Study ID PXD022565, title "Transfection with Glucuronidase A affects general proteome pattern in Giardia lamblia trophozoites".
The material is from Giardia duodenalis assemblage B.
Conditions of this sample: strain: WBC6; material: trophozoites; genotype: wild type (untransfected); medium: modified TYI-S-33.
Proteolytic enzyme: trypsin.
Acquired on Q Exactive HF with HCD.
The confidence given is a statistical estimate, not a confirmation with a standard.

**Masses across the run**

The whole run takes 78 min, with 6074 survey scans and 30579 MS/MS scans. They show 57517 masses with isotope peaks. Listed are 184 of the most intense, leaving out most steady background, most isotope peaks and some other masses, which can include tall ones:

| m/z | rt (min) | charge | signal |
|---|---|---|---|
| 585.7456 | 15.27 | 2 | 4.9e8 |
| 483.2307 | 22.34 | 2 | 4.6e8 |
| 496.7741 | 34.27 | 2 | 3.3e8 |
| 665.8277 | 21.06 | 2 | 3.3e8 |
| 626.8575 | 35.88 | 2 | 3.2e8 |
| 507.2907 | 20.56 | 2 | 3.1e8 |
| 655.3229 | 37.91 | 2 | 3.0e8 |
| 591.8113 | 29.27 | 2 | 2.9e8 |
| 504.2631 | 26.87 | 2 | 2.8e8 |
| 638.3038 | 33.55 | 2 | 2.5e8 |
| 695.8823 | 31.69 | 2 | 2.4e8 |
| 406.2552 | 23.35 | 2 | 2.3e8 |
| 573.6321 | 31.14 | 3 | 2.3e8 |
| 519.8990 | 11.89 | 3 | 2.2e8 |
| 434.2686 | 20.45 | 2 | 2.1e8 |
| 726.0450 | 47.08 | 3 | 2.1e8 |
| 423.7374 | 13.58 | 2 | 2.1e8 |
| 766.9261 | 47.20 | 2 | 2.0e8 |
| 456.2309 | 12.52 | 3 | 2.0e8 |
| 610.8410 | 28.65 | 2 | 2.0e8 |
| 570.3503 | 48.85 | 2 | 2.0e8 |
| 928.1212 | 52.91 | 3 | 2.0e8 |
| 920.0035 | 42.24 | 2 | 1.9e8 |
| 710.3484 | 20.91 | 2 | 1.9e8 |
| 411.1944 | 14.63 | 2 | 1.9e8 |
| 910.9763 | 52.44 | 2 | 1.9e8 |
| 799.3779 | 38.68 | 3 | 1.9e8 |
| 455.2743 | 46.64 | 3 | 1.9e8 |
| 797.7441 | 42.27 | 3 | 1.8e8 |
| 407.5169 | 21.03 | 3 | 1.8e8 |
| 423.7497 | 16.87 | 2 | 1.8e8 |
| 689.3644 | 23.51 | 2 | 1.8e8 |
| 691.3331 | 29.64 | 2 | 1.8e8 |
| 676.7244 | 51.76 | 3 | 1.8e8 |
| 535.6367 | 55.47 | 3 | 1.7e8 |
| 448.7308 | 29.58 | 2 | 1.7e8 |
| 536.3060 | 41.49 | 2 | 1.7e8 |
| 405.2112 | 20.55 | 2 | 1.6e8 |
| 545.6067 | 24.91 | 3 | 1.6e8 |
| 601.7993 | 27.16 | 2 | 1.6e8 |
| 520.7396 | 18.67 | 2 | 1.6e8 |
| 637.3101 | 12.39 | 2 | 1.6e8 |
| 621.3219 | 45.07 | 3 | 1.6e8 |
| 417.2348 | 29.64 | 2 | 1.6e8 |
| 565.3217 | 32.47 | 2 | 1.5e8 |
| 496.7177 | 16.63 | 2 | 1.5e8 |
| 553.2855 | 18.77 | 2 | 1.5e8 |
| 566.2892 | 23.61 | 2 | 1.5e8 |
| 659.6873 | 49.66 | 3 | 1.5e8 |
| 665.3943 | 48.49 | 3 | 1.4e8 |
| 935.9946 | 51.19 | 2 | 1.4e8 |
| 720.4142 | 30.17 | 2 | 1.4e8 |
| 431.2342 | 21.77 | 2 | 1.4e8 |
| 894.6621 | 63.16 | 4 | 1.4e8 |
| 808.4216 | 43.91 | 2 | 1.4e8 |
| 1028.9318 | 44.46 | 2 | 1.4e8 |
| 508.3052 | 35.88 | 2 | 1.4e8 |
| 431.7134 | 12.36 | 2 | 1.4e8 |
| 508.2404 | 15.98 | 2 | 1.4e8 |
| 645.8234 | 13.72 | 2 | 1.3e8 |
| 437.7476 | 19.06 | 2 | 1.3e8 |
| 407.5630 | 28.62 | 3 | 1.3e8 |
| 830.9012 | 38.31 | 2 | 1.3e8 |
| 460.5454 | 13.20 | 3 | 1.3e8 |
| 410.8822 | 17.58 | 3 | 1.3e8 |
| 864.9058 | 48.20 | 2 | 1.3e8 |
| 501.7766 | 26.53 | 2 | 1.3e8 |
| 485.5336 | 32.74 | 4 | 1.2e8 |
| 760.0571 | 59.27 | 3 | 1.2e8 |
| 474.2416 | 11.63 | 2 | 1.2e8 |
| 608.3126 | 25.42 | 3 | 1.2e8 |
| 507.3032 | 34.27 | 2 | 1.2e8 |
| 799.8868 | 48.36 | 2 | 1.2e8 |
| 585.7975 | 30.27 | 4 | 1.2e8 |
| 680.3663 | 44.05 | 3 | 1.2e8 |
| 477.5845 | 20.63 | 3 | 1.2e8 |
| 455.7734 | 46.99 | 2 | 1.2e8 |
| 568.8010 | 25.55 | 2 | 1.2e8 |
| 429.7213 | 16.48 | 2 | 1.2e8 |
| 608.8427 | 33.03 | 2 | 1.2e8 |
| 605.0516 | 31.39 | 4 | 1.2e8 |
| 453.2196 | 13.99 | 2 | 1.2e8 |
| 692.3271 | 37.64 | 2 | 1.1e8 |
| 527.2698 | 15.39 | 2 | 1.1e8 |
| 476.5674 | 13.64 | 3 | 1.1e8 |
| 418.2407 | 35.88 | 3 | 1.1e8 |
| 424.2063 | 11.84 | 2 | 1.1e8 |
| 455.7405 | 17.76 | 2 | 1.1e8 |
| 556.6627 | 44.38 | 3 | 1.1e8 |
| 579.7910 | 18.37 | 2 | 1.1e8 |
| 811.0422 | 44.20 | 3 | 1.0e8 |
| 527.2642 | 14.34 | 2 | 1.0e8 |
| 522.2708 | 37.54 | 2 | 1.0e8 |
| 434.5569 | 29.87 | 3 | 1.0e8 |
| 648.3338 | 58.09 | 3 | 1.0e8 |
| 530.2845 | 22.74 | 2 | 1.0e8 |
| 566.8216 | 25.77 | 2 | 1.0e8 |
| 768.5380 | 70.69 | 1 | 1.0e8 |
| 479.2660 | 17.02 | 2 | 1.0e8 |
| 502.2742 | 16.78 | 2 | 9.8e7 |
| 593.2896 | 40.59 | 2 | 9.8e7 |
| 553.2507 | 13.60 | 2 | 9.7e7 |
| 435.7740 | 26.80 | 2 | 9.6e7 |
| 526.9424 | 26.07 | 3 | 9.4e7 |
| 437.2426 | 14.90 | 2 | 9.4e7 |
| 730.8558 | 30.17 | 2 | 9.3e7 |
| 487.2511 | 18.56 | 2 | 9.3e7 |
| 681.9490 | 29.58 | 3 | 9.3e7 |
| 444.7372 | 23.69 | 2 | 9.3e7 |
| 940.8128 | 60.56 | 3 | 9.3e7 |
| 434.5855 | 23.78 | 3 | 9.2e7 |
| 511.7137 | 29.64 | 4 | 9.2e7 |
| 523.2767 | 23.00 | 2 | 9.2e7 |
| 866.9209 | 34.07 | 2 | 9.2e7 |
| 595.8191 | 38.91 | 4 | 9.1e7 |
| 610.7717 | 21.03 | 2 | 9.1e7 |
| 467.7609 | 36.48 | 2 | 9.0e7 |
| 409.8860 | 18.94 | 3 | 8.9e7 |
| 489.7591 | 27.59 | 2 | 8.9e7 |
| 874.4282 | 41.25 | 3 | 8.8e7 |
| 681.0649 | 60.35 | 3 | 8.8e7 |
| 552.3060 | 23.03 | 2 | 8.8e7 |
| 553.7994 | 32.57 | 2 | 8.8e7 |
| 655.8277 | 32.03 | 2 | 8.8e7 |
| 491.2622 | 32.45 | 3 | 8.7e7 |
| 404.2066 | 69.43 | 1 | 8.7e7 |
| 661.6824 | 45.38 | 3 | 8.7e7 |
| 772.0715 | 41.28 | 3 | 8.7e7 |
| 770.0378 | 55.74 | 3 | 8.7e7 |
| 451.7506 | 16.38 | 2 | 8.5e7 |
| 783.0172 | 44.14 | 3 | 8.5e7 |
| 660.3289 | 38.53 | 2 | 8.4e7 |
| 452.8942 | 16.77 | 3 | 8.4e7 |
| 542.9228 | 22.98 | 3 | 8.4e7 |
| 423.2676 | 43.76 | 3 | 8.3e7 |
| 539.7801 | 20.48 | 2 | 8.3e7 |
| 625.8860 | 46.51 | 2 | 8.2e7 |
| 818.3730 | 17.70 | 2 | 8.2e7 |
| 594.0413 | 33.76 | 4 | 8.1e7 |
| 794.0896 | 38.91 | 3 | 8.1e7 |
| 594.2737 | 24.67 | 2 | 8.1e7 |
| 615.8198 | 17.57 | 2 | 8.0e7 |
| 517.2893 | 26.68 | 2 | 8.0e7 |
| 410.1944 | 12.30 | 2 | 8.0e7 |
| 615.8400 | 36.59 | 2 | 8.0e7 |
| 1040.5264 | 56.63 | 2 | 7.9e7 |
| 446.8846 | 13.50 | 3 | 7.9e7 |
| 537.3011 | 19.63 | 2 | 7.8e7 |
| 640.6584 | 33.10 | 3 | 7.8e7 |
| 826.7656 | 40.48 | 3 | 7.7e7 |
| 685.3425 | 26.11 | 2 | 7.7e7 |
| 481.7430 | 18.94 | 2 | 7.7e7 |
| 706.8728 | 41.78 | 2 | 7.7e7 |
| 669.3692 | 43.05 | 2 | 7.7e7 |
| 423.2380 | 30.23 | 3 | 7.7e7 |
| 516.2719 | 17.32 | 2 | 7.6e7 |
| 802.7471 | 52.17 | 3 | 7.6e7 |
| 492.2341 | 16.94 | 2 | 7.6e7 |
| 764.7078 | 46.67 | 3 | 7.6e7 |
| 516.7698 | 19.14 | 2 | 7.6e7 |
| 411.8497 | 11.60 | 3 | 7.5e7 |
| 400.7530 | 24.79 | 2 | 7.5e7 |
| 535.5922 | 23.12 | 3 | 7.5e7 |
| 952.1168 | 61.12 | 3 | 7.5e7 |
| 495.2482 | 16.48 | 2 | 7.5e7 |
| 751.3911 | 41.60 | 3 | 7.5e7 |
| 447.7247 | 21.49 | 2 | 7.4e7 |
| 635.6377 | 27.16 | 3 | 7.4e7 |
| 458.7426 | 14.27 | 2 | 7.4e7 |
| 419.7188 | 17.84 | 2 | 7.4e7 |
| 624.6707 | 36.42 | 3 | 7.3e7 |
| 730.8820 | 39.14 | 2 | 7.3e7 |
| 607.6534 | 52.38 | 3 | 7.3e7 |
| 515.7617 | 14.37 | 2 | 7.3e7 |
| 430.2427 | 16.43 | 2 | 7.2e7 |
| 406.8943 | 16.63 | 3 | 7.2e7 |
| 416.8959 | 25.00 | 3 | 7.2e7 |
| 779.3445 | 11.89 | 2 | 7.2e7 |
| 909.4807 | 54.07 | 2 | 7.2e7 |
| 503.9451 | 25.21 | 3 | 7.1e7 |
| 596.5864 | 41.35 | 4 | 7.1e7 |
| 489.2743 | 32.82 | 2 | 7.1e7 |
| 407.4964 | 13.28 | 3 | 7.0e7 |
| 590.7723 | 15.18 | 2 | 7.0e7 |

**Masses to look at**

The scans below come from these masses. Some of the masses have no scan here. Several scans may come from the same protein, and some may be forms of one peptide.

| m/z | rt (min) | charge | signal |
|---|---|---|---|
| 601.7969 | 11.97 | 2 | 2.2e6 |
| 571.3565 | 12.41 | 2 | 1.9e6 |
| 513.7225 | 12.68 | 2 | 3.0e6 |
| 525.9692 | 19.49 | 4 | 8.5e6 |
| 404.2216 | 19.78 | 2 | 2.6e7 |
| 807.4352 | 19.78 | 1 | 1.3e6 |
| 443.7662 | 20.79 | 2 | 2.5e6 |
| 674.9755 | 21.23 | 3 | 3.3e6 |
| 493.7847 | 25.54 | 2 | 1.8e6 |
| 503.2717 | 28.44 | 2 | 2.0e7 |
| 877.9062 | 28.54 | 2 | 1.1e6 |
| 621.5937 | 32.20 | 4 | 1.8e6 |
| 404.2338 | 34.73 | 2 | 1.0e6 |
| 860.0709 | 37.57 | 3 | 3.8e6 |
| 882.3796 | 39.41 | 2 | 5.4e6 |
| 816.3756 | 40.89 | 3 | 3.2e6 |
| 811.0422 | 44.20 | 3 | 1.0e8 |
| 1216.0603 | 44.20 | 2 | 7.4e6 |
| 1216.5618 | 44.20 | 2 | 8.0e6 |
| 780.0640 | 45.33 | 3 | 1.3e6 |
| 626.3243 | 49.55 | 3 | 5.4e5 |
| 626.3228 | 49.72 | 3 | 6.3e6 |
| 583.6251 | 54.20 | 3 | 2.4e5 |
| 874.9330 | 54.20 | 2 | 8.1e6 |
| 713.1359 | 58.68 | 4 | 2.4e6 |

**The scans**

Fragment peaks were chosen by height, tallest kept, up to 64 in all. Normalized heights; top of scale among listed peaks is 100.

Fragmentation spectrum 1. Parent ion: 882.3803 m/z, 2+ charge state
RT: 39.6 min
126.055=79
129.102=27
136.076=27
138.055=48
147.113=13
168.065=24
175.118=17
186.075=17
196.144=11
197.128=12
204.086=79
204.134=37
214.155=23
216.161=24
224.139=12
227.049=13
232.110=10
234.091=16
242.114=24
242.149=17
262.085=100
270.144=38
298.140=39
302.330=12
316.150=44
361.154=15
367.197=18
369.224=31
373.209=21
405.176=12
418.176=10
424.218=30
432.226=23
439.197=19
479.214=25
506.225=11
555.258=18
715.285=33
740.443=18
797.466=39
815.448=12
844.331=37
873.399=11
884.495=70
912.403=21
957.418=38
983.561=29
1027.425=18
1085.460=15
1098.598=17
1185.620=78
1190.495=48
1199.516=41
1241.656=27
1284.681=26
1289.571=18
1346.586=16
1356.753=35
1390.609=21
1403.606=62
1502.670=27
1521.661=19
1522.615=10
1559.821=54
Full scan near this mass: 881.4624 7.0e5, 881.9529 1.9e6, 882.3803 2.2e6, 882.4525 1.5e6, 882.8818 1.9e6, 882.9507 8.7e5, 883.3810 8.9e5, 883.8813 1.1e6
Explained peaks:
* 129.10 = y1-H2O
* 136.08 = imm. Y
* 147.11 = y1
* 204.13 = y2
* 234.09 = a2
* 262.09 = b2
* 361.15 = b3
* 367.20 = y3
* 418.18 = b4
* 424.22 = y4
* 479.21 = y8++
* 555.26 = y5
* 715.29 = y6
* 844.33 = y7
* 957.42 = y8
* 1199.52 = y10
* 1346.59 = y11
* 1403.61 = y12
* 1502.67 = y13
Candidate: TC[Carbamidomethyl]VGFNQLEC[Carbamidomethyl]MGYGK
Confidence: firm

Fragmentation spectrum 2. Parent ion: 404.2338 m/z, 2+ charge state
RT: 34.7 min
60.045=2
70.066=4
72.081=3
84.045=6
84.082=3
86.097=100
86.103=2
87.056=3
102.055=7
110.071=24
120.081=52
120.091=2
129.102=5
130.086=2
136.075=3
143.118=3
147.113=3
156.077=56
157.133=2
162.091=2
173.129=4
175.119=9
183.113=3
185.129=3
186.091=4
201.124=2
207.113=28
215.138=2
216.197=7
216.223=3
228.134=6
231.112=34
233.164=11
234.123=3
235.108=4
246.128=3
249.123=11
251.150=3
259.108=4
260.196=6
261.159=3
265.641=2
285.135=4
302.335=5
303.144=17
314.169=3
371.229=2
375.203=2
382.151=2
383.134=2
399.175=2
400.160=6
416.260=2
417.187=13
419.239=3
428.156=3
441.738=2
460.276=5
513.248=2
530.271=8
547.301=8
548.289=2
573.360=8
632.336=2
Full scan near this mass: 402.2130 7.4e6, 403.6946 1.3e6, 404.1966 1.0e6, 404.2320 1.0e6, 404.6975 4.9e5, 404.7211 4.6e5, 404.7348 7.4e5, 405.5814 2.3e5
Explained peaks:
* 60.05 = a1
* 84.05 = imm. E-H2O
* 84.08 = imm. K-NH3
* 86.10 = imm. L/I
* 102.06 = imm. E
* 120.08 = imm. F
* 129.10 = y1-H2O
* 130.09 = y1-NH3
* 147.11 = y1
* 157.13 = internal-LA-CO
* 185.13 = internal-LA
* 207.11 = a2
* 233.16 = internal-FL-CO
* 235.11 = b2
* 260.20 = y2
* 261.16 = internal-FL
* 314.17 = internal-LAE
* 371.23 = y3-H2O
* 460.28 = y4
* 573.36 = y5
Candidate: SFLAELK
Confidence: good

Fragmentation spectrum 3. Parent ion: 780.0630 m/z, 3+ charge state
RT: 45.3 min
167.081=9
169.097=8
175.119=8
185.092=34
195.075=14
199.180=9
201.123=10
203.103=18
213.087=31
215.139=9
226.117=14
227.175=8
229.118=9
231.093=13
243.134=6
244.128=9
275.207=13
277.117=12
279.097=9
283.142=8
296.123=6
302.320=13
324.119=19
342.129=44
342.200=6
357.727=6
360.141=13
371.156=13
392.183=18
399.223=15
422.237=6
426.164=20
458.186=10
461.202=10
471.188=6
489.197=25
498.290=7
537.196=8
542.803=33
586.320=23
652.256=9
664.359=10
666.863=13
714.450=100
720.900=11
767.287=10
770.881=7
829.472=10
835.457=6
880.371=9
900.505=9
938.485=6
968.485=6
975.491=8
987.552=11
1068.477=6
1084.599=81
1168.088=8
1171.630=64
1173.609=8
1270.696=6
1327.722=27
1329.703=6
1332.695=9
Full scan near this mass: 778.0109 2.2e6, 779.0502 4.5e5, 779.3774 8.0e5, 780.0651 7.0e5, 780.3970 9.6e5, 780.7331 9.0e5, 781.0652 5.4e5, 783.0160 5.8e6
Explained peaks:
* 167.08 = internal-SP-H2O
* 185.09 = internal-SP
* 199.18 = internal-LL-CO
* 201.12 = internal-DL-CO
* 203.10 = a2
* 213.09 = b2-H2O
* 215.14 = internal-TI
* 226.12 = internal-PQ
* 227.18 = internal-LL
* 229.12 = internal-DL
* 231.09 = b2
* 244.13 = internal-GVS
* 275.21 = y2
* 277.12 = internal-EF
* 279.10 = internal-YD
* 342.13 = b3-H2O
* 342.20 = internal-DLL
* 357.73 = y6++
* 360.14 = b3
* 371.16 = internal-PSAD
* 392.18 = internal-YDL
* 399.22 = internal-DLLG
* 426.16 = internal-FYD
* 489.20 = b4-H2O
* 542.80 = y10++
* 586.32 = y11++
* 652.26 = b5-H2O
* 664.36 = y13++
* 714.45 = y6
* 720.90 = y14++
* 767.29 = b6-H2O
* 829.47 = y7
* 880.37 = b7-H2O
* 900.51 = y8
* 987.55 = y9
* 1068.48 = b9
* 1084.60 = y10
* 1171.63 = y11
* 1270.70 = y12
* 1327.72 = y13
Candidate: ETEFYDLLGVSPSADPQTIKK
Confidence: firm

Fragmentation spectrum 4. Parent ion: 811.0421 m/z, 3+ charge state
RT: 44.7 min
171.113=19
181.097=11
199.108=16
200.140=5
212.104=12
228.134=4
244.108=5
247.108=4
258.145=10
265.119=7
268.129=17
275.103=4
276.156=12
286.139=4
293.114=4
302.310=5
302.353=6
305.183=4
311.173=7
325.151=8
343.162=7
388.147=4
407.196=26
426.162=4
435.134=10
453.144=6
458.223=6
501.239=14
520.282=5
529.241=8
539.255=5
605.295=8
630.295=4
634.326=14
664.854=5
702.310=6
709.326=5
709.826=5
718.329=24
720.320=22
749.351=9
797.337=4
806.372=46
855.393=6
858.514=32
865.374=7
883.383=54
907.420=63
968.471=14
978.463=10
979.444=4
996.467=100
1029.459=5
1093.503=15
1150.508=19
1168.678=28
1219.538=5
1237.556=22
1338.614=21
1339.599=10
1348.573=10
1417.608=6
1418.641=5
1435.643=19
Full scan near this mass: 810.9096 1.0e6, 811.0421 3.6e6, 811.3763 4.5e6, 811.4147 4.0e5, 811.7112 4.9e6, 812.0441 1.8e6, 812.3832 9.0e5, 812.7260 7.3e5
Explained peaks:
* 171.11 = internal-PT-CO
* 181.10 = internal-PT-H2O
* 199.11 = internal-PT
* 200.14 = b2
* 228.13 = internal-NI
* 244.11 = internal-GW
* 258.15 = y2-H2O
* 268.13 = internal-PTS-H2O
* 276.16 = y2
* 286.14 = internal-PTS
* 311.17 = b3-H2O
* 343.16 = internal-DNI
* 388.15 = internal-TGDN
* 407.20 = y3
* 458.22 = b4
* 520.28 = y4
* 529.24 = internal-PTSGW
* 605.30 = b5
* 634.33 = y5
* 702.31 = b6-H2O
* 709.33 = y13-H2O++
* 709.83 = y13-NH3++
* 718.33 = y13++
* 720.32 = b6
* 749.35 = y6
* 806.37 = y7
* 855.39 = a7
* 865.37 = b7-H2O
* 883.38 = b7
* 907.42 = y8
* 968.47 = a8
* 978.46 = b8-H2O
* 979.44 = b8-NH3
* 996.47 = b8
* 1093.50 = b9
* 1150.51 = y10
* 1219.54 = y11-H2O
* 1237.56 = y11
* 1338.61 = b12
* 1418.64 = y13-NH3
* 1435.64 = y13
Candidate: KAEEFDYIPTSGWTGDNIMEK
Confidence: firm

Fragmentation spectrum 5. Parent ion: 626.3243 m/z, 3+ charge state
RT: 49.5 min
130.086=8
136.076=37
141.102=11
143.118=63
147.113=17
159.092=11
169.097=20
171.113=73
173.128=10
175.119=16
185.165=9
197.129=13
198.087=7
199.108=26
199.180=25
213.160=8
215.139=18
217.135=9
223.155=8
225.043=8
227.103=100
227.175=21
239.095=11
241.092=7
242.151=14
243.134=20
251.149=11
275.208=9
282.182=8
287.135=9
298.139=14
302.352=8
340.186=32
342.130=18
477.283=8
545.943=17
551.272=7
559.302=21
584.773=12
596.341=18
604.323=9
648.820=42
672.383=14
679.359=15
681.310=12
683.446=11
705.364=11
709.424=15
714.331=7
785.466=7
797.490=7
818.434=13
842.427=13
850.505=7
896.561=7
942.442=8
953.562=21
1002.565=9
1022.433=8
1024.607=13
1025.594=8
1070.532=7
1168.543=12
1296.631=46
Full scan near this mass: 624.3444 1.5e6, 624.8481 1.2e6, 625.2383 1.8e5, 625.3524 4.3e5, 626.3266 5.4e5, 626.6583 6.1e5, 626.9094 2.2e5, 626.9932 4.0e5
Explained peaks:
* 130.09 = y1-NH3
* 136.08 = imm. Y
* 143.12 = a2
* 147.11 = y1
* 171.11 = b2
* 242.15 = b3
* 275.21 = y2
* 282.18 = internal-LAP
* 298.14 = internal-APE
* 340.19 = y5++
* 342.13 = internal-PED
* 545.94 = y13+++
* 648.82 = y10++
* 679.36 = y5
* 681.31 = internal-PEIPED
* 705.36 = y11++
* 842.43 = y6
* 1070.53 = y8
* 1296.63 = y10
Candidate: GLAPEIPEDLYC[Carbamidomethyl]MIKK
Confidence: firm

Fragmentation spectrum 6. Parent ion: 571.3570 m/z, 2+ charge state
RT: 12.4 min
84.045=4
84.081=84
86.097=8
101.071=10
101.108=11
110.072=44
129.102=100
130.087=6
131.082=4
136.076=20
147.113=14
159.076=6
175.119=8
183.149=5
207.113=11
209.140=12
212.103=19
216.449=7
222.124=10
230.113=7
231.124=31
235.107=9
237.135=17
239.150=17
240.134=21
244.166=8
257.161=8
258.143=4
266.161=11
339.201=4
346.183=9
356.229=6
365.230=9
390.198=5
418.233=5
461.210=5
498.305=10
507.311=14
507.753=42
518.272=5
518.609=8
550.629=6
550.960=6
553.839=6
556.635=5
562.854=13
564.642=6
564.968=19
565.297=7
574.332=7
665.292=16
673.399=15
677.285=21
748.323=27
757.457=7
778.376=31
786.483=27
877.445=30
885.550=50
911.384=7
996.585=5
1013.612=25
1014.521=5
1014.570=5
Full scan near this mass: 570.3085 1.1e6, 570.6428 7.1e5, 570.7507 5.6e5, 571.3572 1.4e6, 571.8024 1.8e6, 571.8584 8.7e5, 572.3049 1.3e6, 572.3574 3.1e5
Explained peaks:
* 84.05 = imm. Q-NH3
* 84.08 = imm. K-NH3
* 86.10 = imm. L/I
* 101.07 = imm. Q
* 101.11 = a1
* 129.10 = y1-H2O
* 130.09 = y1-NH3
* 147.11 = y1
* 239.15 = b2-H2O
* 240.13 = b2-NH3
* 257.16 = b2
* 339.20 = b3-NH3
* 356.23 = b3
* 418.23 = y4
* 498.31 = b9++
* 507.31 = y9++
* 574.33 = y5
* 673.40 = y6
* 786.48 = y7
* 885.55 = y8
* 996.59 = y9-NH3
* 1013.61 = y9
Candidate: KQVIVRPSSK
Confidence: firm
Probably mixed in: ASAYASEDNGR, 2+, precursor 570.75. Ions: b2 159.08, y1 175.12, b3 230.11, y3 346.18, y4 461.21, y6 677.29, y7 748.32, y8 911.38

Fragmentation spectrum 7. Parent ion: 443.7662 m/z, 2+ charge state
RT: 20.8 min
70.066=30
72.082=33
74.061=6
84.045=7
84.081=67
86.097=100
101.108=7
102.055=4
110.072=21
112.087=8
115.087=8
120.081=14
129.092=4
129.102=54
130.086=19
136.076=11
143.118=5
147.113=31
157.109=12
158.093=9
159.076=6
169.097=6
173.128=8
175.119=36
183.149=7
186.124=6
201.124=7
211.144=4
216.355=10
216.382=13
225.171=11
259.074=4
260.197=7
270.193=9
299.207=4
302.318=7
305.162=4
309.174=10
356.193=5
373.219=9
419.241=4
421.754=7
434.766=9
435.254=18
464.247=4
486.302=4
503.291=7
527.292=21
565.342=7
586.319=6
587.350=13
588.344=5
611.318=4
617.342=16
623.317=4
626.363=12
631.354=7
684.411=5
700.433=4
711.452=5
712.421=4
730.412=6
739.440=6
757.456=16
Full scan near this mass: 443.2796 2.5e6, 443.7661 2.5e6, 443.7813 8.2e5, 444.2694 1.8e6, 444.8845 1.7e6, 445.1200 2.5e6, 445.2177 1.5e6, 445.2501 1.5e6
Explained peaks:
* 70.07 = imm. P
* 74.06 = imm. T
* 86.10 = imm. L/I
* 112.09 = imm. R-NH3
* 120.08 = imm. F
* 157.11 = y1-H2O
* 158.09 = y1-NH3
* 175.12 = y1
* 270.19 = b2
* 305.16 = y2-NH3
* 309.17 = y5++
* 434.77 = parent-H2O++
* 435.25 = parent-NH3++
* 565.34 = b5
* 617.34 = y5
* 712.42 = b6
Candidate: RLPPTFR
Confidence: speculative
Probably mixed in: KGVNQVIK, 2+, precursor 443.28. Ions: y1 147.11, b2 186.12, y2 260.20, b5 527.29, b6 626.36, y6 700.43, y7 757.46

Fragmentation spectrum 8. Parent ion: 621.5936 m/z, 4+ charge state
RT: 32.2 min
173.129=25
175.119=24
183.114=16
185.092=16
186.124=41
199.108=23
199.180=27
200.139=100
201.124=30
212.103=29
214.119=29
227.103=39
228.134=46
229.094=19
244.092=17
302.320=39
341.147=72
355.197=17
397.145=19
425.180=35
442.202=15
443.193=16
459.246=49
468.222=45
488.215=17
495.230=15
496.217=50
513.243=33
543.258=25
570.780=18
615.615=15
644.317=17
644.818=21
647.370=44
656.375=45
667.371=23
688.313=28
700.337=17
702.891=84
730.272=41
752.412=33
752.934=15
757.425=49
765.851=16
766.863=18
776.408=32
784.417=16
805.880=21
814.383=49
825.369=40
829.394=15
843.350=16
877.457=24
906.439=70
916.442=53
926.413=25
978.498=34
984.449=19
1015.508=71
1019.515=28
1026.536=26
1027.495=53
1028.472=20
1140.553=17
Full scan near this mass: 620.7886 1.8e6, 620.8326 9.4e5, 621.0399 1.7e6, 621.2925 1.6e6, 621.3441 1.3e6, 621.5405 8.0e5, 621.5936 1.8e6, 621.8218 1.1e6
Explained peaks:
* 201.12 = a2
* 647.37 = y6
* 667.37 = b12++
* 702.89 = b13++
* 752.41 = b14++
* 776.41 = y7
* 877.46 = y8
* 978.50 = y9
Candidate: DLRVPKPGHSFVAVTTEGSKLDK with an M+2 precursor
Confidence: good

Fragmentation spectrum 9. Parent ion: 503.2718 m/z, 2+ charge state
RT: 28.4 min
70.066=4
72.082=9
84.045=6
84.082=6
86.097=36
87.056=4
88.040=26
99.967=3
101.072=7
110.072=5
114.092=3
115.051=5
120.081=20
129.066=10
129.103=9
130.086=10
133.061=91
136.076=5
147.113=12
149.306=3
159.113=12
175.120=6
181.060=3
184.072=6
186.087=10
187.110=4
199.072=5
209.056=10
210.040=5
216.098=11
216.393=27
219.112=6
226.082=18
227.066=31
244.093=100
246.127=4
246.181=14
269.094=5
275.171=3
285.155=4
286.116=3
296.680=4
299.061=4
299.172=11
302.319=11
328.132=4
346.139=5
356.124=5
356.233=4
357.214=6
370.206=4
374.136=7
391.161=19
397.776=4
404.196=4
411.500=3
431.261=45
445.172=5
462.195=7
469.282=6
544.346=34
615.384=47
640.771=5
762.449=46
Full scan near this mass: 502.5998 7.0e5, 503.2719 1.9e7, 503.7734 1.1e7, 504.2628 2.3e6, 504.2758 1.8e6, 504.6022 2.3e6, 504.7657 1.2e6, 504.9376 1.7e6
Explained peaks:
* 72.08 = imm. V
* 84.05 = imm. Q-NH3
* 84.08 = imm. K-NH3
* 86.10 = imm. L/I
* 88.04 = a1
* 101.07 = imm. Q
* 120.08 = imm. F
* 129.10 = y1-H2O
* 130.09 = y1-NH3
* 147.11 = y1
* 186.09 = internal-GQ
* 216.10 = a2
* 219.11 = internal-FA
* 226.08 = b2-H2O
* 227.07 = b2-NH3
* 244.09 = b2
* 246.18 = y2
* 285.16 = internal-GQV
* 299.17 = internal-IGQ
* 357.21 = y3-NH3
* 370.21 = internal-AIGQ
* 374.14 = b3-NH3
* 391.16 = b3
* 431.26 = y4
* 445.17 = b4-NH3
* 462.20 = b4
* 544.35 = y5
* 615.38 = y6
* 762.45 = y7
Candidate: DQFAIGQVK
Confidence: firm

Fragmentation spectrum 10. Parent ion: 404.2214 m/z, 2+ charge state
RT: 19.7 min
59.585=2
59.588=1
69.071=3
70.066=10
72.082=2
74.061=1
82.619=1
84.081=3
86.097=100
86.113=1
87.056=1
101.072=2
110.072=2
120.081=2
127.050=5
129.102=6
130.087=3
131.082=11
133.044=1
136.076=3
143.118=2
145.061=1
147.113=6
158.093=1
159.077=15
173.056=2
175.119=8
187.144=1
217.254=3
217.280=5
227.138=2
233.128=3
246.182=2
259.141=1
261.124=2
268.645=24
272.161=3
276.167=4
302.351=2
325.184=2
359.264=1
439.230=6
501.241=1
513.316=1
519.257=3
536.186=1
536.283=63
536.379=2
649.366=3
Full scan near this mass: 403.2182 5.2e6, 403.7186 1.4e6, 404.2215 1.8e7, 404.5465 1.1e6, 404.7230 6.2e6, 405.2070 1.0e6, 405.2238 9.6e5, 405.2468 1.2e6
Explained peaks:
* 70.07 = imm. P
* 74.06 = imm. T
* 86.10 = imm. L/I
* 131.08 = a2
* 136.08 = imm. Y
* 158.09 = y1-NH3
* 159.08 = b2
* 175.12 = y1
* 233.13 = internal-PY-CO
* 259.14 = y2-NH3
* 261.12 = internal-PY
* 268.65 = y4++
* 272.16 = b3
* 276.17 = y2
* 325.18 = y5++
* 439.23 = y3
* 519.26 = y4-NH3
* 536.28 = y4
* 649.37 = y5
Candidate: SAIPYTR
Confidence: firm

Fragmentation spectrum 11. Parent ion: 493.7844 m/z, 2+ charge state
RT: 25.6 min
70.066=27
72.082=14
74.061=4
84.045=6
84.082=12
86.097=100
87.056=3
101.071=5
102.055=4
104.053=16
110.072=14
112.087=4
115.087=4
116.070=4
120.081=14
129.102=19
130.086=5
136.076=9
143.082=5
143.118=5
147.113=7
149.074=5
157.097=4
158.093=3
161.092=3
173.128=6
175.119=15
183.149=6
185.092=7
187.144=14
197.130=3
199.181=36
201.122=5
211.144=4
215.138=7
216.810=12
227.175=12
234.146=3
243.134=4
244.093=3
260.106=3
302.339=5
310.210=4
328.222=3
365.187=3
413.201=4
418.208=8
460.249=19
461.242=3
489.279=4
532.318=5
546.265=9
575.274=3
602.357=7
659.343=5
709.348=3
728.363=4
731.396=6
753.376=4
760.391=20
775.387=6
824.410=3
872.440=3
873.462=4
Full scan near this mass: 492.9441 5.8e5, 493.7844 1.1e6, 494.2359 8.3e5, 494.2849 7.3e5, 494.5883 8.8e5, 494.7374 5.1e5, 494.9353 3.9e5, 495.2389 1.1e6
Explained peaks:
* 74.06 = imm. T
* 84.05 = imm. Q-NH3
* 86.10 = imm. L/I
* 101.07 = imm. Q
* 112.09 = imm. R-NH3
* 158.09 = y1-NH3
* 175.12 = y1
* 199.18 = a2
* 227.18 = b2
* 244.09 = internal-GAD
* 310.21 = b3-H2O
* 328.22 = b3
* 418.21 = y4
* 546.27 = y5
* 659.34 = y6
* 760.39 = y7
* 873.46 = y8
Candidate: LLTIQGADR
Confidence: firm

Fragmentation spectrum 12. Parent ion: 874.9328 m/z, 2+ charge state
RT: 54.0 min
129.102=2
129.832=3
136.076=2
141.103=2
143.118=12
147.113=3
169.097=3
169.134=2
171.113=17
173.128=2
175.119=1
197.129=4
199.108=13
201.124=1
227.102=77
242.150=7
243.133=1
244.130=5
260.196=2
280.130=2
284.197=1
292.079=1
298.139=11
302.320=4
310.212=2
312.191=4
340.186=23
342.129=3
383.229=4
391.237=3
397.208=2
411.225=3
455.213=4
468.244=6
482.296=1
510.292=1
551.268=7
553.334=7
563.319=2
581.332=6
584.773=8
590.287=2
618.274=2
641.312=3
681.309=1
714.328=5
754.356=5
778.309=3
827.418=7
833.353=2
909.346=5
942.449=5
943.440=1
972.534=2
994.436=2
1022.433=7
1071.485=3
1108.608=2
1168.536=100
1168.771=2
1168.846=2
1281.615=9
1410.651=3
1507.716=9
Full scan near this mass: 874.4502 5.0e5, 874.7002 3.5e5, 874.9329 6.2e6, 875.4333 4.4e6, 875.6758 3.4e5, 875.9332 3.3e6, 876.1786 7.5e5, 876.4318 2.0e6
Compared with scan 5, this peptide measures about 128.10 Da lighter. Shared peaks include that scan's b2, b3 and y1. Moved by the same mass, divided by the ion's charge: that scan's y5 to 551.27 (y4 here), y6 to 714.33 (y5 here), y8 to 942.45 (y7 here), y10 to 1168.54 (y9 here), y10++ to 584.77 (y9++ here).
Explained peaks:
* 129.10 = y1-H2O
* 136.08 = imm. Y
* 141.10 = internal-AP-CO
* 143.12 = a2
* 147.11 = y1
* 169.10 = internal-AP
* 171.11 = b2
* 199.11 = internal-PE-CO
* 227.10 = internal-PE
* 242.15 = b3
* 243.13 = internal-EI
* 260.20 = y2
* 280.13 = internal-APE-H2O
* 292.08 = internal-C[Carbamidomethyl]M
* 298.14 = internal-APE
* 340.19 = internal-PEI
* 342.13 = internal-PED
* 391.24 = y3
* 411.23 = internal-LAPE
* 455.21 = internal-IPED
* 468.24 = b5
* 551.27 = y4
* 553.33 = a6
* 563.32 = b6-H2O
* 581.33 = b6
* 584.77 = y9++
* 618.27 = internal-PEDLY
* 641.31 = y10++
* 681.31 = internal-PEIPED
* 714.33 = y5
* 754.36 = y12++
* 778.31 = internal-PEDLYC[Carbamidomethyl]
* 827.42 = y6
* 942.45 = y7
* 1071.49 = y8
* 1168.54 = y9
* 1281.62 = y10
* 1410.65 = y11
* 1507.72 = y12
Candidate: GLAPEIPEDLYC[Carbamidomethyl]MIK
Confidence: firm

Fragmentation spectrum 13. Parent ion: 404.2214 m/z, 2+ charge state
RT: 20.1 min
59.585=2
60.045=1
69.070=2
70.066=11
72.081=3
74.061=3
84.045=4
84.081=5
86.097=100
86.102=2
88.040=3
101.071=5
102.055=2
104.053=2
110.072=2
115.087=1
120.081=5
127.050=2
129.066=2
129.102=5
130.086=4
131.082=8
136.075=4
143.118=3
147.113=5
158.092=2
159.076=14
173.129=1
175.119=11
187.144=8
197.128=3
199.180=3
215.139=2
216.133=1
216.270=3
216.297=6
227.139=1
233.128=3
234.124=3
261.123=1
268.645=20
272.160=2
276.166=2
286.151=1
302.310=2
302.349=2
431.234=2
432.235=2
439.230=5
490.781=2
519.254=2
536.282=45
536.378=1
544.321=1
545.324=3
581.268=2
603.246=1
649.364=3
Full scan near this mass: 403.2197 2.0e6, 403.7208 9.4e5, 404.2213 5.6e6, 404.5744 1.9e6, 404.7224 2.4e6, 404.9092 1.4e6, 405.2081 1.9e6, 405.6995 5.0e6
Same precursor as scan 10 and at about the same time. Shared peaks include scan 10's b2, b3, y1, y2, y3, y4, y4++ and y5.
Explained peaks:
* 60.05 = a1
* 70.07 = imm. P
* 74.06 = imm. T
* 86.10 = imm. L/I
* 131.08 = a2
* 136.08 = imm. Y
* 158.09 = y1-NH3
* 159.08 = b2
* 175.12 = y1
* 233.13 = internal-PY-CO
* 261.12 = internal-PY
* 268.65 = y4++
* 272.16 = b3
* 276.17 = y2
* 439.23 = y3
* 519.25 = y4-NH3
* 536.28 = y4
* 649.36 = y5
Candidate: SAIPYTR
Confidence: firm

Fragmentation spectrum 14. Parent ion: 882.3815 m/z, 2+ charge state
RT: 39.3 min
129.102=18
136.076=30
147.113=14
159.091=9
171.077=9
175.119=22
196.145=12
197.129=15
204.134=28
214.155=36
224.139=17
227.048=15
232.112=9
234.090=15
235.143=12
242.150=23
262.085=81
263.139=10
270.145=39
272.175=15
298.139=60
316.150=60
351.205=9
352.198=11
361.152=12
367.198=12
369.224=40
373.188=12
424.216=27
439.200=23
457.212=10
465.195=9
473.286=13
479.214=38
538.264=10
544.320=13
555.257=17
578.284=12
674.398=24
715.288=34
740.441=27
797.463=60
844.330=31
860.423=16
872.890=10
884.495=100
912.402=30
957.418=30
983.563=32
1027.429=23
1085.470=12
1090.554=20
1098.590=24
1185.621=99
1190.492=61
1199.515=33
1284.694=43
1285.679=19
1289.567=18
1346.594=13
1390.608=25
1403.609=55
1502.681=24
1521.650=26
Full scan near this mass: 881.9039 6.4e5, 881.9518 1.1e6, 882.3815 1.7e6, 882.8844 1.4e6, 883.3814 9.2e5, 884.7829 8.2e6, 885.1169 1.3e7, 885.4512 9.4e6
Same precursor as scan 1 and at about the same time. Shared peaks include that scan's y6, y7, y8, y8++, y10, y11, y12 and y13.
Explained peaks:
* 129.10 = y1-H2O
* 136.08 = imm. Y
* 147.11 = y1
* 204.13 = y2
* 234.09 = a2
* 262.09 = b2
* 361.15 = b3
* 367.20 = y3
* 424.22 = y4
* 479.21 = y8++
* 555.26 = y5
* 715.29 = y6
* 844.33 = y7
* 957.42 = y8
* 1085.47 = y9
* 1199.52 = y10
* 1346.59 = y11
* 1403.61 = y12
* 1502.68 = y13
Candidate: TC[Carbamidomethyl]VGFNQLEC[Carbamidomethyl]MGYGK
Confidence: firm
Probably mixed in: QLMTVYDYC[Carbamidomethyl]GYPPR, 2+, precursor 881.90. Ions: y1 175.12, b2 242.15, y3 369.22, b3 373.19, y7 912.40, y8 1027.43, y9 1190.49, y10 1289.57, y11 1390.61, y12 1521.65

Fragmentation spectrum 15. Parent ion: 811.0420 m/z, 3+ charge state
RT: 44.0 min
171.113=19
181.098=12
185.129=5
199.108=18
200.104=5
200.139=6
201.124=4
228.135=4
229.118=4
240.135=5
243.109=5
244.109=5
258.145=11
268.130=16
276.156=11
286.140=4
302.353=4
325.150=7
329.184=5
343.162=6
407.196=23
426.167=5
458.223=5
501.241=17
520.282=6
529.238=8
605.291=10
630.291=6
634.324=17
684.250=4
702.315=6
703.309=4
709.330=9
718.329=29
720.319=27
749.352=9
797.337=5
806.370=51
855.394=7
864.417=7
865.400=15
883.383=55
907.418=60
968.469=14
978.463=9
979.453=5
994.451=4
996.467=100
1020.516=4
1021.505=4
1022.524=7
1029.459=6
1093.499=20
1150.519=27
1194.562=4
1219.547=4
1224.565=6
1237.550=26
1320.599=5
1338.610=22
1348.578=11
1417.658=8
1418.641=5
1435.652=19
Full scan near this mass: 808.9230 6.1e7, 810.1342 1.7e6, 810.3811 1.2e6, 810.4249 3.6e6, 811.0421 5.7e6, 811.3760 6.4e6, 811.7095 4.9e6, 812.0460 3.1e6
Same precursor as scan 4. The peaks in common include scan 4's y5, y6, y7, y8, y10, y11, y13 and y13++.
Explained peaks:
* 171.11 = internal-PT-CO
* 181.10 = internal-PT-H2O
* 199.11 = internal-PT
* 200.14 = b2
* 228.14 = internal-NI
* 244.11 = internal-GW
* 258.15 = y2-H2O
* 268.13 = internal-PTS-H2O
* 276.16 = y2
* 286.14 = internal-PTS
* 329.18 = b3
* 343.16 = internal-DNI
* 407.20 = y3
* 426.17 = internal-FDY
* 458.22 = b4
* 520.28 = y4
* 529.24 = internal-PTSGW
* 605.29 = b5
* 630.29 = internal-PTSGWT
* 634.32 = y5
* 702.32 = b6-H2O
* 709.33 = y13-H2O++
* 718.33 = y13++
* 720.32 = b6
* 749.35 = y6
* 806.37 = y7
* 883.38 = b7
* 907.42 = y8
* 968.47 = a8
* 978.46 = b8-H2O
* 996.47 = b8
* 1150.52 = y10
* 1194.56 = b10
* 1219.55 = y11-H2O
* 1237.55 = y11
* 1320.60 = b12-H2O
* 1338.61 = b12
* 1435.65 = y13
Candidate: KAEEFDYIPTSGWTGDNIMEK
Confidence: firm

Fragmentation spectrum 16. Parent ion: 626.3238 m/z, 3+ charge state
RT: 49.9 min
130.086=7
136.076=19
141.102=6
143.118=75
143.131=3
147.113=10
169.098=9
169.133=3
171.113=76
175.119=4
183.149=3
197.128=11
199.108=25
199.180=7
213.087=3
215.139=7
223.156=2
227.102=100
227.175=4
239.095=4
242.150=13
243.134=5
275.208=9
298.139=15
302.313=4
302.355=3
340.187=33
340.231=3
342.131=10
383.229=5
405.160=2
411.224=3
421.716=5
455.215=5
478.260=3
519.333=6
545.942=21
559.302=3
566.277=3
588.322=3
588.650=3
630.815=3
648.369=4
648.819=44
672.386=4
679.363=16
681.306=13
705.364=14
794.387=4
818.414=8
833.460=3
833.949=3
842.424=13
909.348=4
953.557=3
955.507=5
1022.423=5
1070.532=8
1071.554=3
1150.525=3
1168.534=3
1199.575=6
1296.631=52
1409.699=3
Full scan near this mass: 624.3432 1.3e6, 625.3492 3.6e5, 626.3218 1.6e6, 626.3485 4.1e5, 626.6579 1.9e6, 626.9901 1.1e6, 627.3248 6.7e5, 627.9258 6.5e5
The same precursor as scan 5 and at about the same time. Recurring here: that scan's y5, y5++, y6, y8, y10, y10++, y11++ and y13+++.
Explained peaks:
* 130.09 = y1-NH3
* 136.08 = imm. Y
* 141.10 = internal-AP-CO
* 143.12 = a2
* 147.11 = y1
* 169.10 = internal-AP
* 171.11 = b2
* 199.11 = internal-PE-CO
* 215.14 = internal-EI-CO
* 227.10 = internal-PE
* 242.15 = b3
* 243.13 = internal-EI
* 275.21 = y2
* 298.14 = internal-APE
* 340.19 = y5++
* 342.13 = internal-PED
* 405.16 = internal-C[Carbamidomethyl]MI
* 411.22 = internal-LAPE
* 421.72 = y6++
* 455.22 = internal-IPED
* 478.26 = y7++
* 519.33 = y4
* 545.94 = y13+++
* 648.82 = y10++
* 679.36 = y5
* 681.31 = internal-PEIPED
* 705.36 = y11++
* 818.41 = y13++
* 842.42 = y6
* 955.51 = y7
* 1070.53 = y8
* 1199.58 = y9
* 1296.63 = y10
* 1409.70 = y11
Candidate: GLAPEIPEDLYC[Carbamidomethyl]MIKK
Confidence: firm

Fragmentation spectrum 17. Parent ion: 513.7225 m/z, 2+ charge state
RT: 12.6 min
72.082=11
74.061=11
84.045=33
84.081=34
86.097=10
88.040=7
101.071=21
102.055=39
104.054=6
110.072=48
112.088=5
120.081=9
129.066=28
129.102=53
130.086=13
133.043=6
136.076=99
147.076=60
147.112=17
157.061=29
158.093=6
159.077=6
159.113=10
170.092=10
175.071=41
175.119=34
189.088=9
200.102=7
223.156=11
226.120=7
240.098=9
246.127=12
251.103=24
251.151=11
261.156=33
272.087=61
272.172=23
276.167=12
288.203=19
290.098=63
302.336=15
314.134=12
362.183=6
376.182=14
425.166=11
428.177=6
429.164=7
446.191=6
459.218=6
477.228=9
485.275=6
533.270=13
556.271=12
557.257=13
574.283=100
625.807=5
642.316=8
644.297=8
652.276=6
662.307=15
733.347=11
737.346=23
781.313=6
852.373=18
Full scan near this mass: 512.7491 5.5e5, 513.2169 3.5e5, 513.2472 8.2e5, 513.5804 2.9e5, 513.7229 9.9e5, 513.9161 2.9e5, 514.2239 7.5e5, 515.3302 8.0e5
Explained peaks:
* 74.06 = imm. T
* 84.08 = imm. K-NH3
* 88.04 = imm. D
* 129.10 = y1-H2O
* 130.09 = y1-NH3
* 136.08 = imm. Y
* 147.08 = a2
* 147.11 = y1
* 157.06 = b2-H2O
* 175.07 = b2
* 261.16 = y2
* 272.09 = b3-H2O
* 290.10 = b3
* 314.13 = internal-PTD
* 376.18 = y3
* 428.18 = internal-PTDN
* 459.22 = y4-H2O
* 477.23 = y4
* 556.27 = y5-H2O
* 557.26 = y5-NH3
* 574.28 = y5
* 737.35 = y6
* 852.37 = y7
Candidate: SSDYPTDNK
Confidence: firm

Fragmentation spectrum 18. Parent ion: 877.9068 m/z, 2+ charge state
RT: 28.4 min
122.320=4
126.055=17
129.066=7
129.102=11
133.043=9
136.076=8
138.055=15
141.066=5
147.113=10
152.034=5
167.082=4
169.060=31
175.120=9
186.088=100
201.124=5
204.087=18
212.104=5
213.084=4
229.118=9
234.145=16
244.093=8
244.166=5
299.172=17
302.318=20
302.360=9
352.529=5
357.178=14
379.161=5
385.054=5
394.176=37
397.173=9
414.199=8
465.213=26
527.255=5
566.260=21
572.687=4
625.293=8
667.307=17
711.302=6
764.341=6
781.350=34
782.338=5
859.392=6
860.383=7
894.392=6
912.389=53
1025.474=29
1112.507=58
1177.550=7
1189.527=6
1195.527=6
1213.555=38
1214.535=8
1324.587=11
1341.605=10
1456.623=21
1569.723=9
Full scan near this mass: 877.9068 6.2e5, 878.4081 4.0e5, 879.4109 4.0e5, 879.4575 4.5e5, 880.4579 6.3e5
Explained peaks:
* 129.10 = y1-H2O
* 133.04 = imm. C(cam)
* 147.11 = y1
* 169.06 = b2-NH3
* 186.09 = b2
* 201.12 = internal-SL
* 229.12 = internal-LD
* 234.15 = y2
* 244.09 = internal-DQ
* 299.17 = b3
* 357.18 = internal-QLD
* 394.18 = y3
* 397.17 = b4-NH3
* 414.20 = b4
* 465.21 = y4
* 566.26 = y5
* 625.29 = b6-H2O
* 667.31 = y6
* 781.35 = y7
* 912.39 = y8
* 1025.47 = y9
* 1112.51 = y10
* 1213.56 = y11
* 1324.59 = y12-NH3
* 1341.61 = y12
* 1569.72 = y14
Candidate: GQLDQTSLMNTTAC[Carbamidomethyl]SK
Confidence: firm

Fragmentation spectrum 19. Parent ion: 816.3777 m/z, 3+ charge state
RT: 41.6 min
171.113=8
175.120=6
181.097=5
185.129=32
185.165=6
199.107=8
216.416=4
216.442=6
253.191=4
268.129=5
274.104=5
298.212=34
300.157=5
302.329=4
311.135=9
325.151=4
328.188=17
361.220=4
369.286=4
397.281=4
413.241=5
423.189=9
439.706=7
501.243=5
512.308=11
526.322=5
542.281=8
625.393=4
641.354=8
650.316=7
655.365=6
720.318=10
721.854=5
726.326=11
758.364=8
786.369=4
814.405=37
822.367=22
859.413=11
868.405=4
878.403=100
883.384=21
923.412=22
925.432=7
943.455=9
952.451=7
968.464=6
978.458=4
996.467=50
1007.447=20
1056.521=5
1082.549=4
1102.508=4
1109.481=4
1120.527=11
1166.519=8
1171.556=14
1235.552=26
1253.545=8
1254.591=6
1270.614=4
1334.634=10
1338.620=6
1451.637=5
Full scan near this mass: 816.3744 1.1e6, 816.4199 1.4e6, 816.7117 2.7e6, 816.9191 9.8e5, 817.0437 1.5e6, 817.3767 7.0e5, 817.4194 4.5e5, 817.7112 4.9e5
Relative to scan 4, the neutral mass is about 16.01 Da heavier. Recurring here: scan 4's b6, b7, b8 and b12. Shifted by that mass: that scan's y5 to 650.32, y7 to 822.37, y8 to 923.41, y10 to 1166.52, y11 to 1253.55.
Explained peaks:
* 274.10 = internal-TGD
* 423.19 = y3
* 650.32 = y5
* 720.32 = b6
* 726.33 = y13++
* 758.36 = y7-CH4SO
* 822.37 = y7
* 859.41 = y8-CH4SO
* 883.38 = b7
* 923.41 = y8
* 968.46 = a8
* 978.46 = b8-H2O
* 996.47 = b8
* 1102.51 = y10-CH4SO
* 1109.48 = y9
* 1166.52 = y10
* 1253.55 = y11
* 1338.62 = b12
* 1451.64 = y13
Candidate: KAEEFDYIPTSGWTGDNIM[Oxidation]EK
Confidence: firm

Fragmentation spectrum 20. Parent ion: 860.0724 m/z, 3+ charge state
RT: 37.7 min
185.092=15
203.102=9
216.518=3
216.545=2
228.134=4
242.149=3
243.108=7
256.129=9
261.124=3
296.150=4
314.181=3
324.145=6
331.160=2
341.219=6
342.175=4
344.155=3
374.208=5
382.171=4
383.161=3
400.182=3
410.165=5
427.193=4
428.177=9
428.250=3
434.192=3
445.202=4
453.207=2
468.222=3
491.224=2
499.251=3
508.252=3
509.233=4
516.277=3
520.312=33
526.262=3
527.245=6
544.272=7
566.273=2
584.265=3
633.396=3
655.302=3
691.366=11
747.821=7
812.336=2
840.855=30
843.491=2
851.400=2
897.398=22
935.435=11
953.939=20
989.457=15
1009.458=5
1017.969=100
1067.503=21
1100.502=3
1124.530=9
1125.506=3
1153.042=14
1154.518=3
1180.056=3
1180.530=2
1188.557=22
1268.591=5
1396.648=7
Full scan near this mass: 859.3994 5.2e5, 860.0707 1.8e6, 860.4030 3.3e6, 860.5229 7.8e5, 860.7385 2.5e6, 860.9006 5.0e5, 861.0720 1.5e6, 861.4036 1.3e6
Explained peaks:
* 185.09 = b2-H2O
* 203.10 = b2
* 228.13 = internal-VGA
* 242.15 = internal-GAL
* 243.11 = internal-AGN
* 256.13 = b3-H2O
* 331.16 = b4
* 341.22 = internal-VGAL
* 342.18 = internal-AGNV
* 344.16 = internal-TAGN
* 427.19 = b5-H2O
* 428.18 = b5-NH3
* 445.20 = b5
* 468.22 = y7++
* 516.28 = a6
* 526.26 = b6-H2O
* 527.25 = b6-NH3
* 544.27 = b6
* 584.27 = b7-NH3
* 655.30 = b8-NH3
* 691.37 = y5
* 747.82 = y12++
* 840.86 = y14++
* 897.40 = y15++
* 935.44 = y7
* 953.94 = y16++
* 989.46 = y17++
* 1009.46 = y18-NH3++
* 1017.97 = y18++
* 1067.50 = y19++
* 1124.53 = y20++
* 1153.04 = y21++
* 1188.56 = y22++
Candidate: TTAGNVGALIGENC[Carbamidomethyl]VADEDSIC[Carbamidomethyl]RR
Confidence: firm

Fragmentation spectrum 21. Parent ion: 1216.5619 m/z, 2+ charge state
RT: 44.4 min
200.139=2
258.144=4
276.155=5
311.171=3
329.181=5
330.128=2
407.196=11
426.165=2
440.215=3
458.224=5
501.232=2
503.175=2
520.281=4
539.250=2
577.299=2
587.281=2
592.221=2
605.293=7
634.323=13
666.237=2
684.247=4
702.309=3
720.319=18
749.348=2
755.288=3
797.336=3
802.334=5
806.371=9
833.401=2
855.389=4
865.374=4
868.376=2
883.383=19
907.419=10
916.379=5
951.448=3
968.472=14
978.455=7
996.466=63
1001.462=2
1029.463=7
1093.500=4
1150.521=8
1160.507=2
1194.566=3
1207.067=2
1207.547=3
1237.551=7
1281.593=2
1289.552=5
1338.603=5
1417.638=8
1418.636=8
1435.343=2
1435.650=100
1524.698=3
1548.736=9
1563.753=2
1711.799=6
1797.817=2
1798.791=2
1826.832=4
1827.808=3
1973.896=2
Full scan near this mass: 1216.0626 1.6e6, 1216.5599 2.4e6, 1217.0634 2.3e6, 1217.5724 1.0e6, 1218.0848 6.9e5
Explained peaks:
* 200.14 = b2
* 258.14 = y2-H2O
* 276.16 = y2
* 311.17 = b3-H2O
* 329.18 = b3
* 330.13 = internal-AEE
* 407.20 = y3
* 426.17 = internal-FDY
* 440.22 = b4-H2O
* 458.22 = b4
* 520.28 = y4
* 539.25 = internal-FDYI
* 577.30 = a5
* 587.28 = b5-H2O
* 605.29 = b5
* 634.32 = y5
* 702.31 = b6-H2O
* 720.32 = b6
* 749.35 = y6
* 806.37 = y7
* 855.39 = a7
* 865.37 = b7-H2O
* 883.38 = b7
* 907.42 = y8
* 968.47 = a8
* 978.46 = b8-H2O
* 996.47 = b8
* 1150.52 = y10
* 1194.57 = b10
* 1207.55 = parent-NH3++
* 1237.55 = y11
* 1281.59 = b11
* 1417.64 = y13-H2O
* 1418.64 = y13-NH3
* 1435.65 = y13
* 1524.70 = b13
* 1548.74 = y14
* 1711.80 = y15
* 1826.83 = y16
* 1973.90 = y17
Candidate: KAEEFDYIPTSGWTGDNIMEK with an M+1 precursor
Confidence: firm

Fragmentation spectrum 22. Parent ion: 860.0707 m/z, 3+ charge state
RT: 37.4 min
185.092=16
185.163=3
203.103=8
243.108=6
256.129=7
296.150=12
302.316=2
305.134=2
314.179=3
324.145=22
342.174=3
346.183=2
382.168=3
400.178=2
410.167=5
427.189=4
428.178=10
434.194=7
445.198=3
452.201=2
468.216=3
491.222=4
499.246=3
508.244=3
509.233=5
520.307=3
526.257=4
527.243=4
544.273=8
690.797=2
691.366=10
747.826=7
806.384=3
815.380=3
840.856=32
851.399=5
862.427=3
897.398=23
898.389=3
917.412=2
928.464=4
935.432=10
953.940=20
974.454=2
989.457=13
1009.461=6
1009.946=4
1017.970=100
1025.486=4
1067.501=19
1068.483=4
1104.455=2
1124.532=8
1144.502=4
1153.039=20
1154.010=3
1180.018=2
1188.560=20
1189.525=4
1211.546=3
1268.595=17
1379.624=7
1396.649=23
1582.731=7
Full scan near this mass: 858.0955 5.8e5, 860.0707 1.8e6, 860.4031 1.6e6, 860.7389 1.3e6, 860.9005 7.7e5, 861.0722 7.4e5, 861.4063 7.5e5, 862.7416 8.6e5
The same precursor as scan 20 and at about the same time. Recurring here: that scan's y15++, y16++, y17++, y18++, y19++, y20++, y21++ and y22++.
Explained peaks:
* 185.09 = b2-H2O
* 203.10 = b2
* 243.11 = internal-AGN
* 256.13 = b3-H2O
* 342.17 = internal-AGNV
* 346.18 = y5++
* 427.19 = b5-H2O
* 428.18 = b5-NH3
* 445.20 = b5
* 468.22 = y7++
* 526.26 = b6-H2O
* 527.24 = b6-NH3
* 544.27 = b6
* 690.80 = y11++
* 691.37 = y5
* 747.83 = y12++
* 806.38 = y6
* 840.86 = y14++
* 897.40 = y15++
* 917.41 = y7-H2O
* 935.43 = y7
* 953.94 = y16++
* 989.46 = y17++
* 1009.46 = y18-NH3++
* 1017.97 = y18++
* 1067.50 = y19++
* 1104.46 = y9-NH3
* 1124.53 = y20++
* 1144.50 = y21-NH3++
* 1153.04 = y21++
* 1188.56 = y22++
Candidate: TTAGNVGALIGENC[Carbamidomethyl]VADEDSIC[Carbamidomethyl]RR
Confidence: firm
Probably mixed in: HWQGGEYTALMEAAR, 2+, precursor 860.39. Ions: b2 324.15, b3 452.20, y12 1268.60, y13 1396.65, y14 1582.73

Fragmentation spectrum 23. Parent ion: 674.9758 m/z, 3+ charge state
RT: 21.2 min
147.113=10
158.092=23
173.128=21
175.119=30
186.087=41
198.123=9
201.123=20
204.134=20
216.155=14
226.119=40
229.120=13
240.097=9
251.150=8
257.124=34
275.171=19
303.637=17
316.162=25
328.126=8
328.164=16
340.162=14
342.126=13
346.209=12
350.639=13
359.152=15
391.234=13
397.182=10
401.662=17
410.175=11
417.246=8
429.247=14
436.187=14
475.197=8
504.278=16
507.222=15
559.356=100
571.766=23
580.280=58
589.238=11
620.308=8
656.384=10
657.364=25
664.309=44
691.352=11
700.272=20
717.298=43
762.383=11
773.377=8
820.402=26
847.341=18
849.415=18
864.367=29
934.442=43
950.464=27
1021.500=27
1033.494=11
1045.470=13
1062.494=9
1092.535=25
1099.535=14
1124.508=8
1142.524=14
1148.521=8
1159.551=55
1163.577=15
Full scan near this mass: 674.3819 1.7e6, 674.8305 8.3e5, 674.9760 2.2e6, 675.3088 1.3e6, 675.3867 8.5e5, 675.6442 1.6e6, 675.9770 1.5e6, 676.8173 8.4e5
Explained peaks:
* 147.11 = y1
* 158.09 = internal-AN-CO
* 186.09 = internal-AN
* 198.12 = internal-PQ-CO
* 204.13 = y2
* 226.12 = internal-PQ
* 275.17 = y3
* 340.16 = internal-PQN
* 346.21 = y4
* 350.64 = b6-NH3++
* 359.15 = b6++
* 397.18 = internal-PQNG
* 417.25 = y5
* 475.20 = b4
* 504.28 = y6
* 571.77 = y12-NH3++
* 580.28 = y12++
* 589.24 = b5
* 664.31 = y7
* 700.27 = b6-NH3
* 717.30 = b6
* 820.40 = y9
* 847.34 = b7-NH3
* 864.37 = b7
* 934.44 = y10
* 1045.47 = y11-NH3
* 1062.49 = y11
* 1142.52 = y12-NH3
* 1159.55 = y12
Candidate: C[Carbamidomethyl]KDANQFPQNGVC[Carbamidomethyl]SAAAGK
Confidence: firm

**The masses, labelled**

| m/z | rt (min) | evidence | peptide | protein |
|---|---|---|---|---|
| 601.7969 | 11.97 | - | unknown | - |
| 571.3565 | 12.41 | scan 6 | KQVIVRPSSK | - |
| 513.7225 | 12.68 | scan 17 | SSDYPTDNK | - |
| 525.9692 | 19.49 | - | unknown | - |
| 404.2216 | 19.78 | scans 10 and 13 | SAIPYTR | SSU ribosomal protein S15P/S13 (A0A132NXC2) |
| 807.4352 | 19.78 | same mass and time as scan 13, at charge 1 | SAIPYTR | SSU ribosomal protein S15P/S13 (A0A132NXC2) |
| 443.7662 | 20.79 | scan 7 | RLPPTFR (only a guess) | SSU ribosomal protein S15P/S13 (A0A132NXC2), if the peptide is right |
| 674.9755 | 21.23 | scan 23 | C[Carbamidomethyl]KDANQFPQNGVC[Carbamidomethyl]SAAAGK | - |
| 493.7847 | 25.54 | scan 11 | LLTIQGADR | - |
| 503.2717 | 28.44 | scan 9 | DQFAIGQVK | SSU ribosomal protein S15P/S13 (A0A132NXC2) |
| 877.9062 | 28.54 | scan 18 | GQLDQTSLMNTTAC[Carbamidomethyl]SK | - |
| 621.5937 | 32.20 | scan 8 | DLRVPKPGHSFVAVTTEGSKLDK with an M+2 precursor | - |
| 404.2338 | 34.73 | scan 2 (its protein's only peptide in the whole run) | SFLAELK | Sec1 vATPase (A0A132P010) (rests on one peptide) |
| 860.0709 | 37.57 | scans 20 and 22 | TTAGNVGALIGENC[Carbamidomethyl]VADEDSIC[Carbamidomethyl]RR | - |
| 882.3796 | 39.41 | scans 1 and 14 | TC[Carbamidomethyl]VGFNQLEC[Carbamidomethyl]MGYGK | - |
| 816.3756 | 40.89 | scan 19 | KAEEFDYIPTSGWTGDNIM[Oxidation]EK | - |
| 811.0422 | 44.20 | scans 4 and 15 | KAEEFDYIPTSGWTGDNIMEK | - |
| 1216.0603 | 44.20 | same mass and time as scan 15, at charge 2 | KAEEFDYIPTSGWTGDNIMEK | - |
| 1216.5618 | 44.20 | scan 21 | KAEEFDYIPTSGWTGDNIMEK with an M+1 precursor | - |
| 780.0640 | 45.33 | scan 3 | ETEFYDLLGVSPSADPQTIKK | - |
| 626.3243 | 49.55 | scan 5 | GLAPEIPEDLYC[Carbamidomethyl]MIKK | SSU ribosomal protein S15P/S13 (A0A132NXC2) |
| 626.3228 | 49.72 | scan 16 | GLAPEIPEDLYC[Carbamidomethyl]MIKK | SSU ribosomal protein S15P/S13 (A0A132NXC2) |
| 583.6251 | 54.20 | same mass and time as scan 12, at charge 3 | GLAPEIPEDLYC[Carbamidomethyl]MIK | SSU ribosomal protein S15P/S13 (A0A132NXC2) |
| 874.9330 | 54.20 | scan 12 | GLAPEIPEDLYC[Carbamidomethyl]MIK | SSU ribosomal protein S15P/S13 (A0A132NXC2) |
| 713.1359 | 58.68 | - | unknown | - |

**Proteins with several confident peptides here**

- Scans 5, 9, 10, 12, 13 and 16: 4 peptides of SSU ribosomal protein S15P/S13 (QR46_1301, A0A132NXC2). These scans cover residues 14-20, 56-64 and 79-94 of its 154 residues. Scan 7 may belong here too.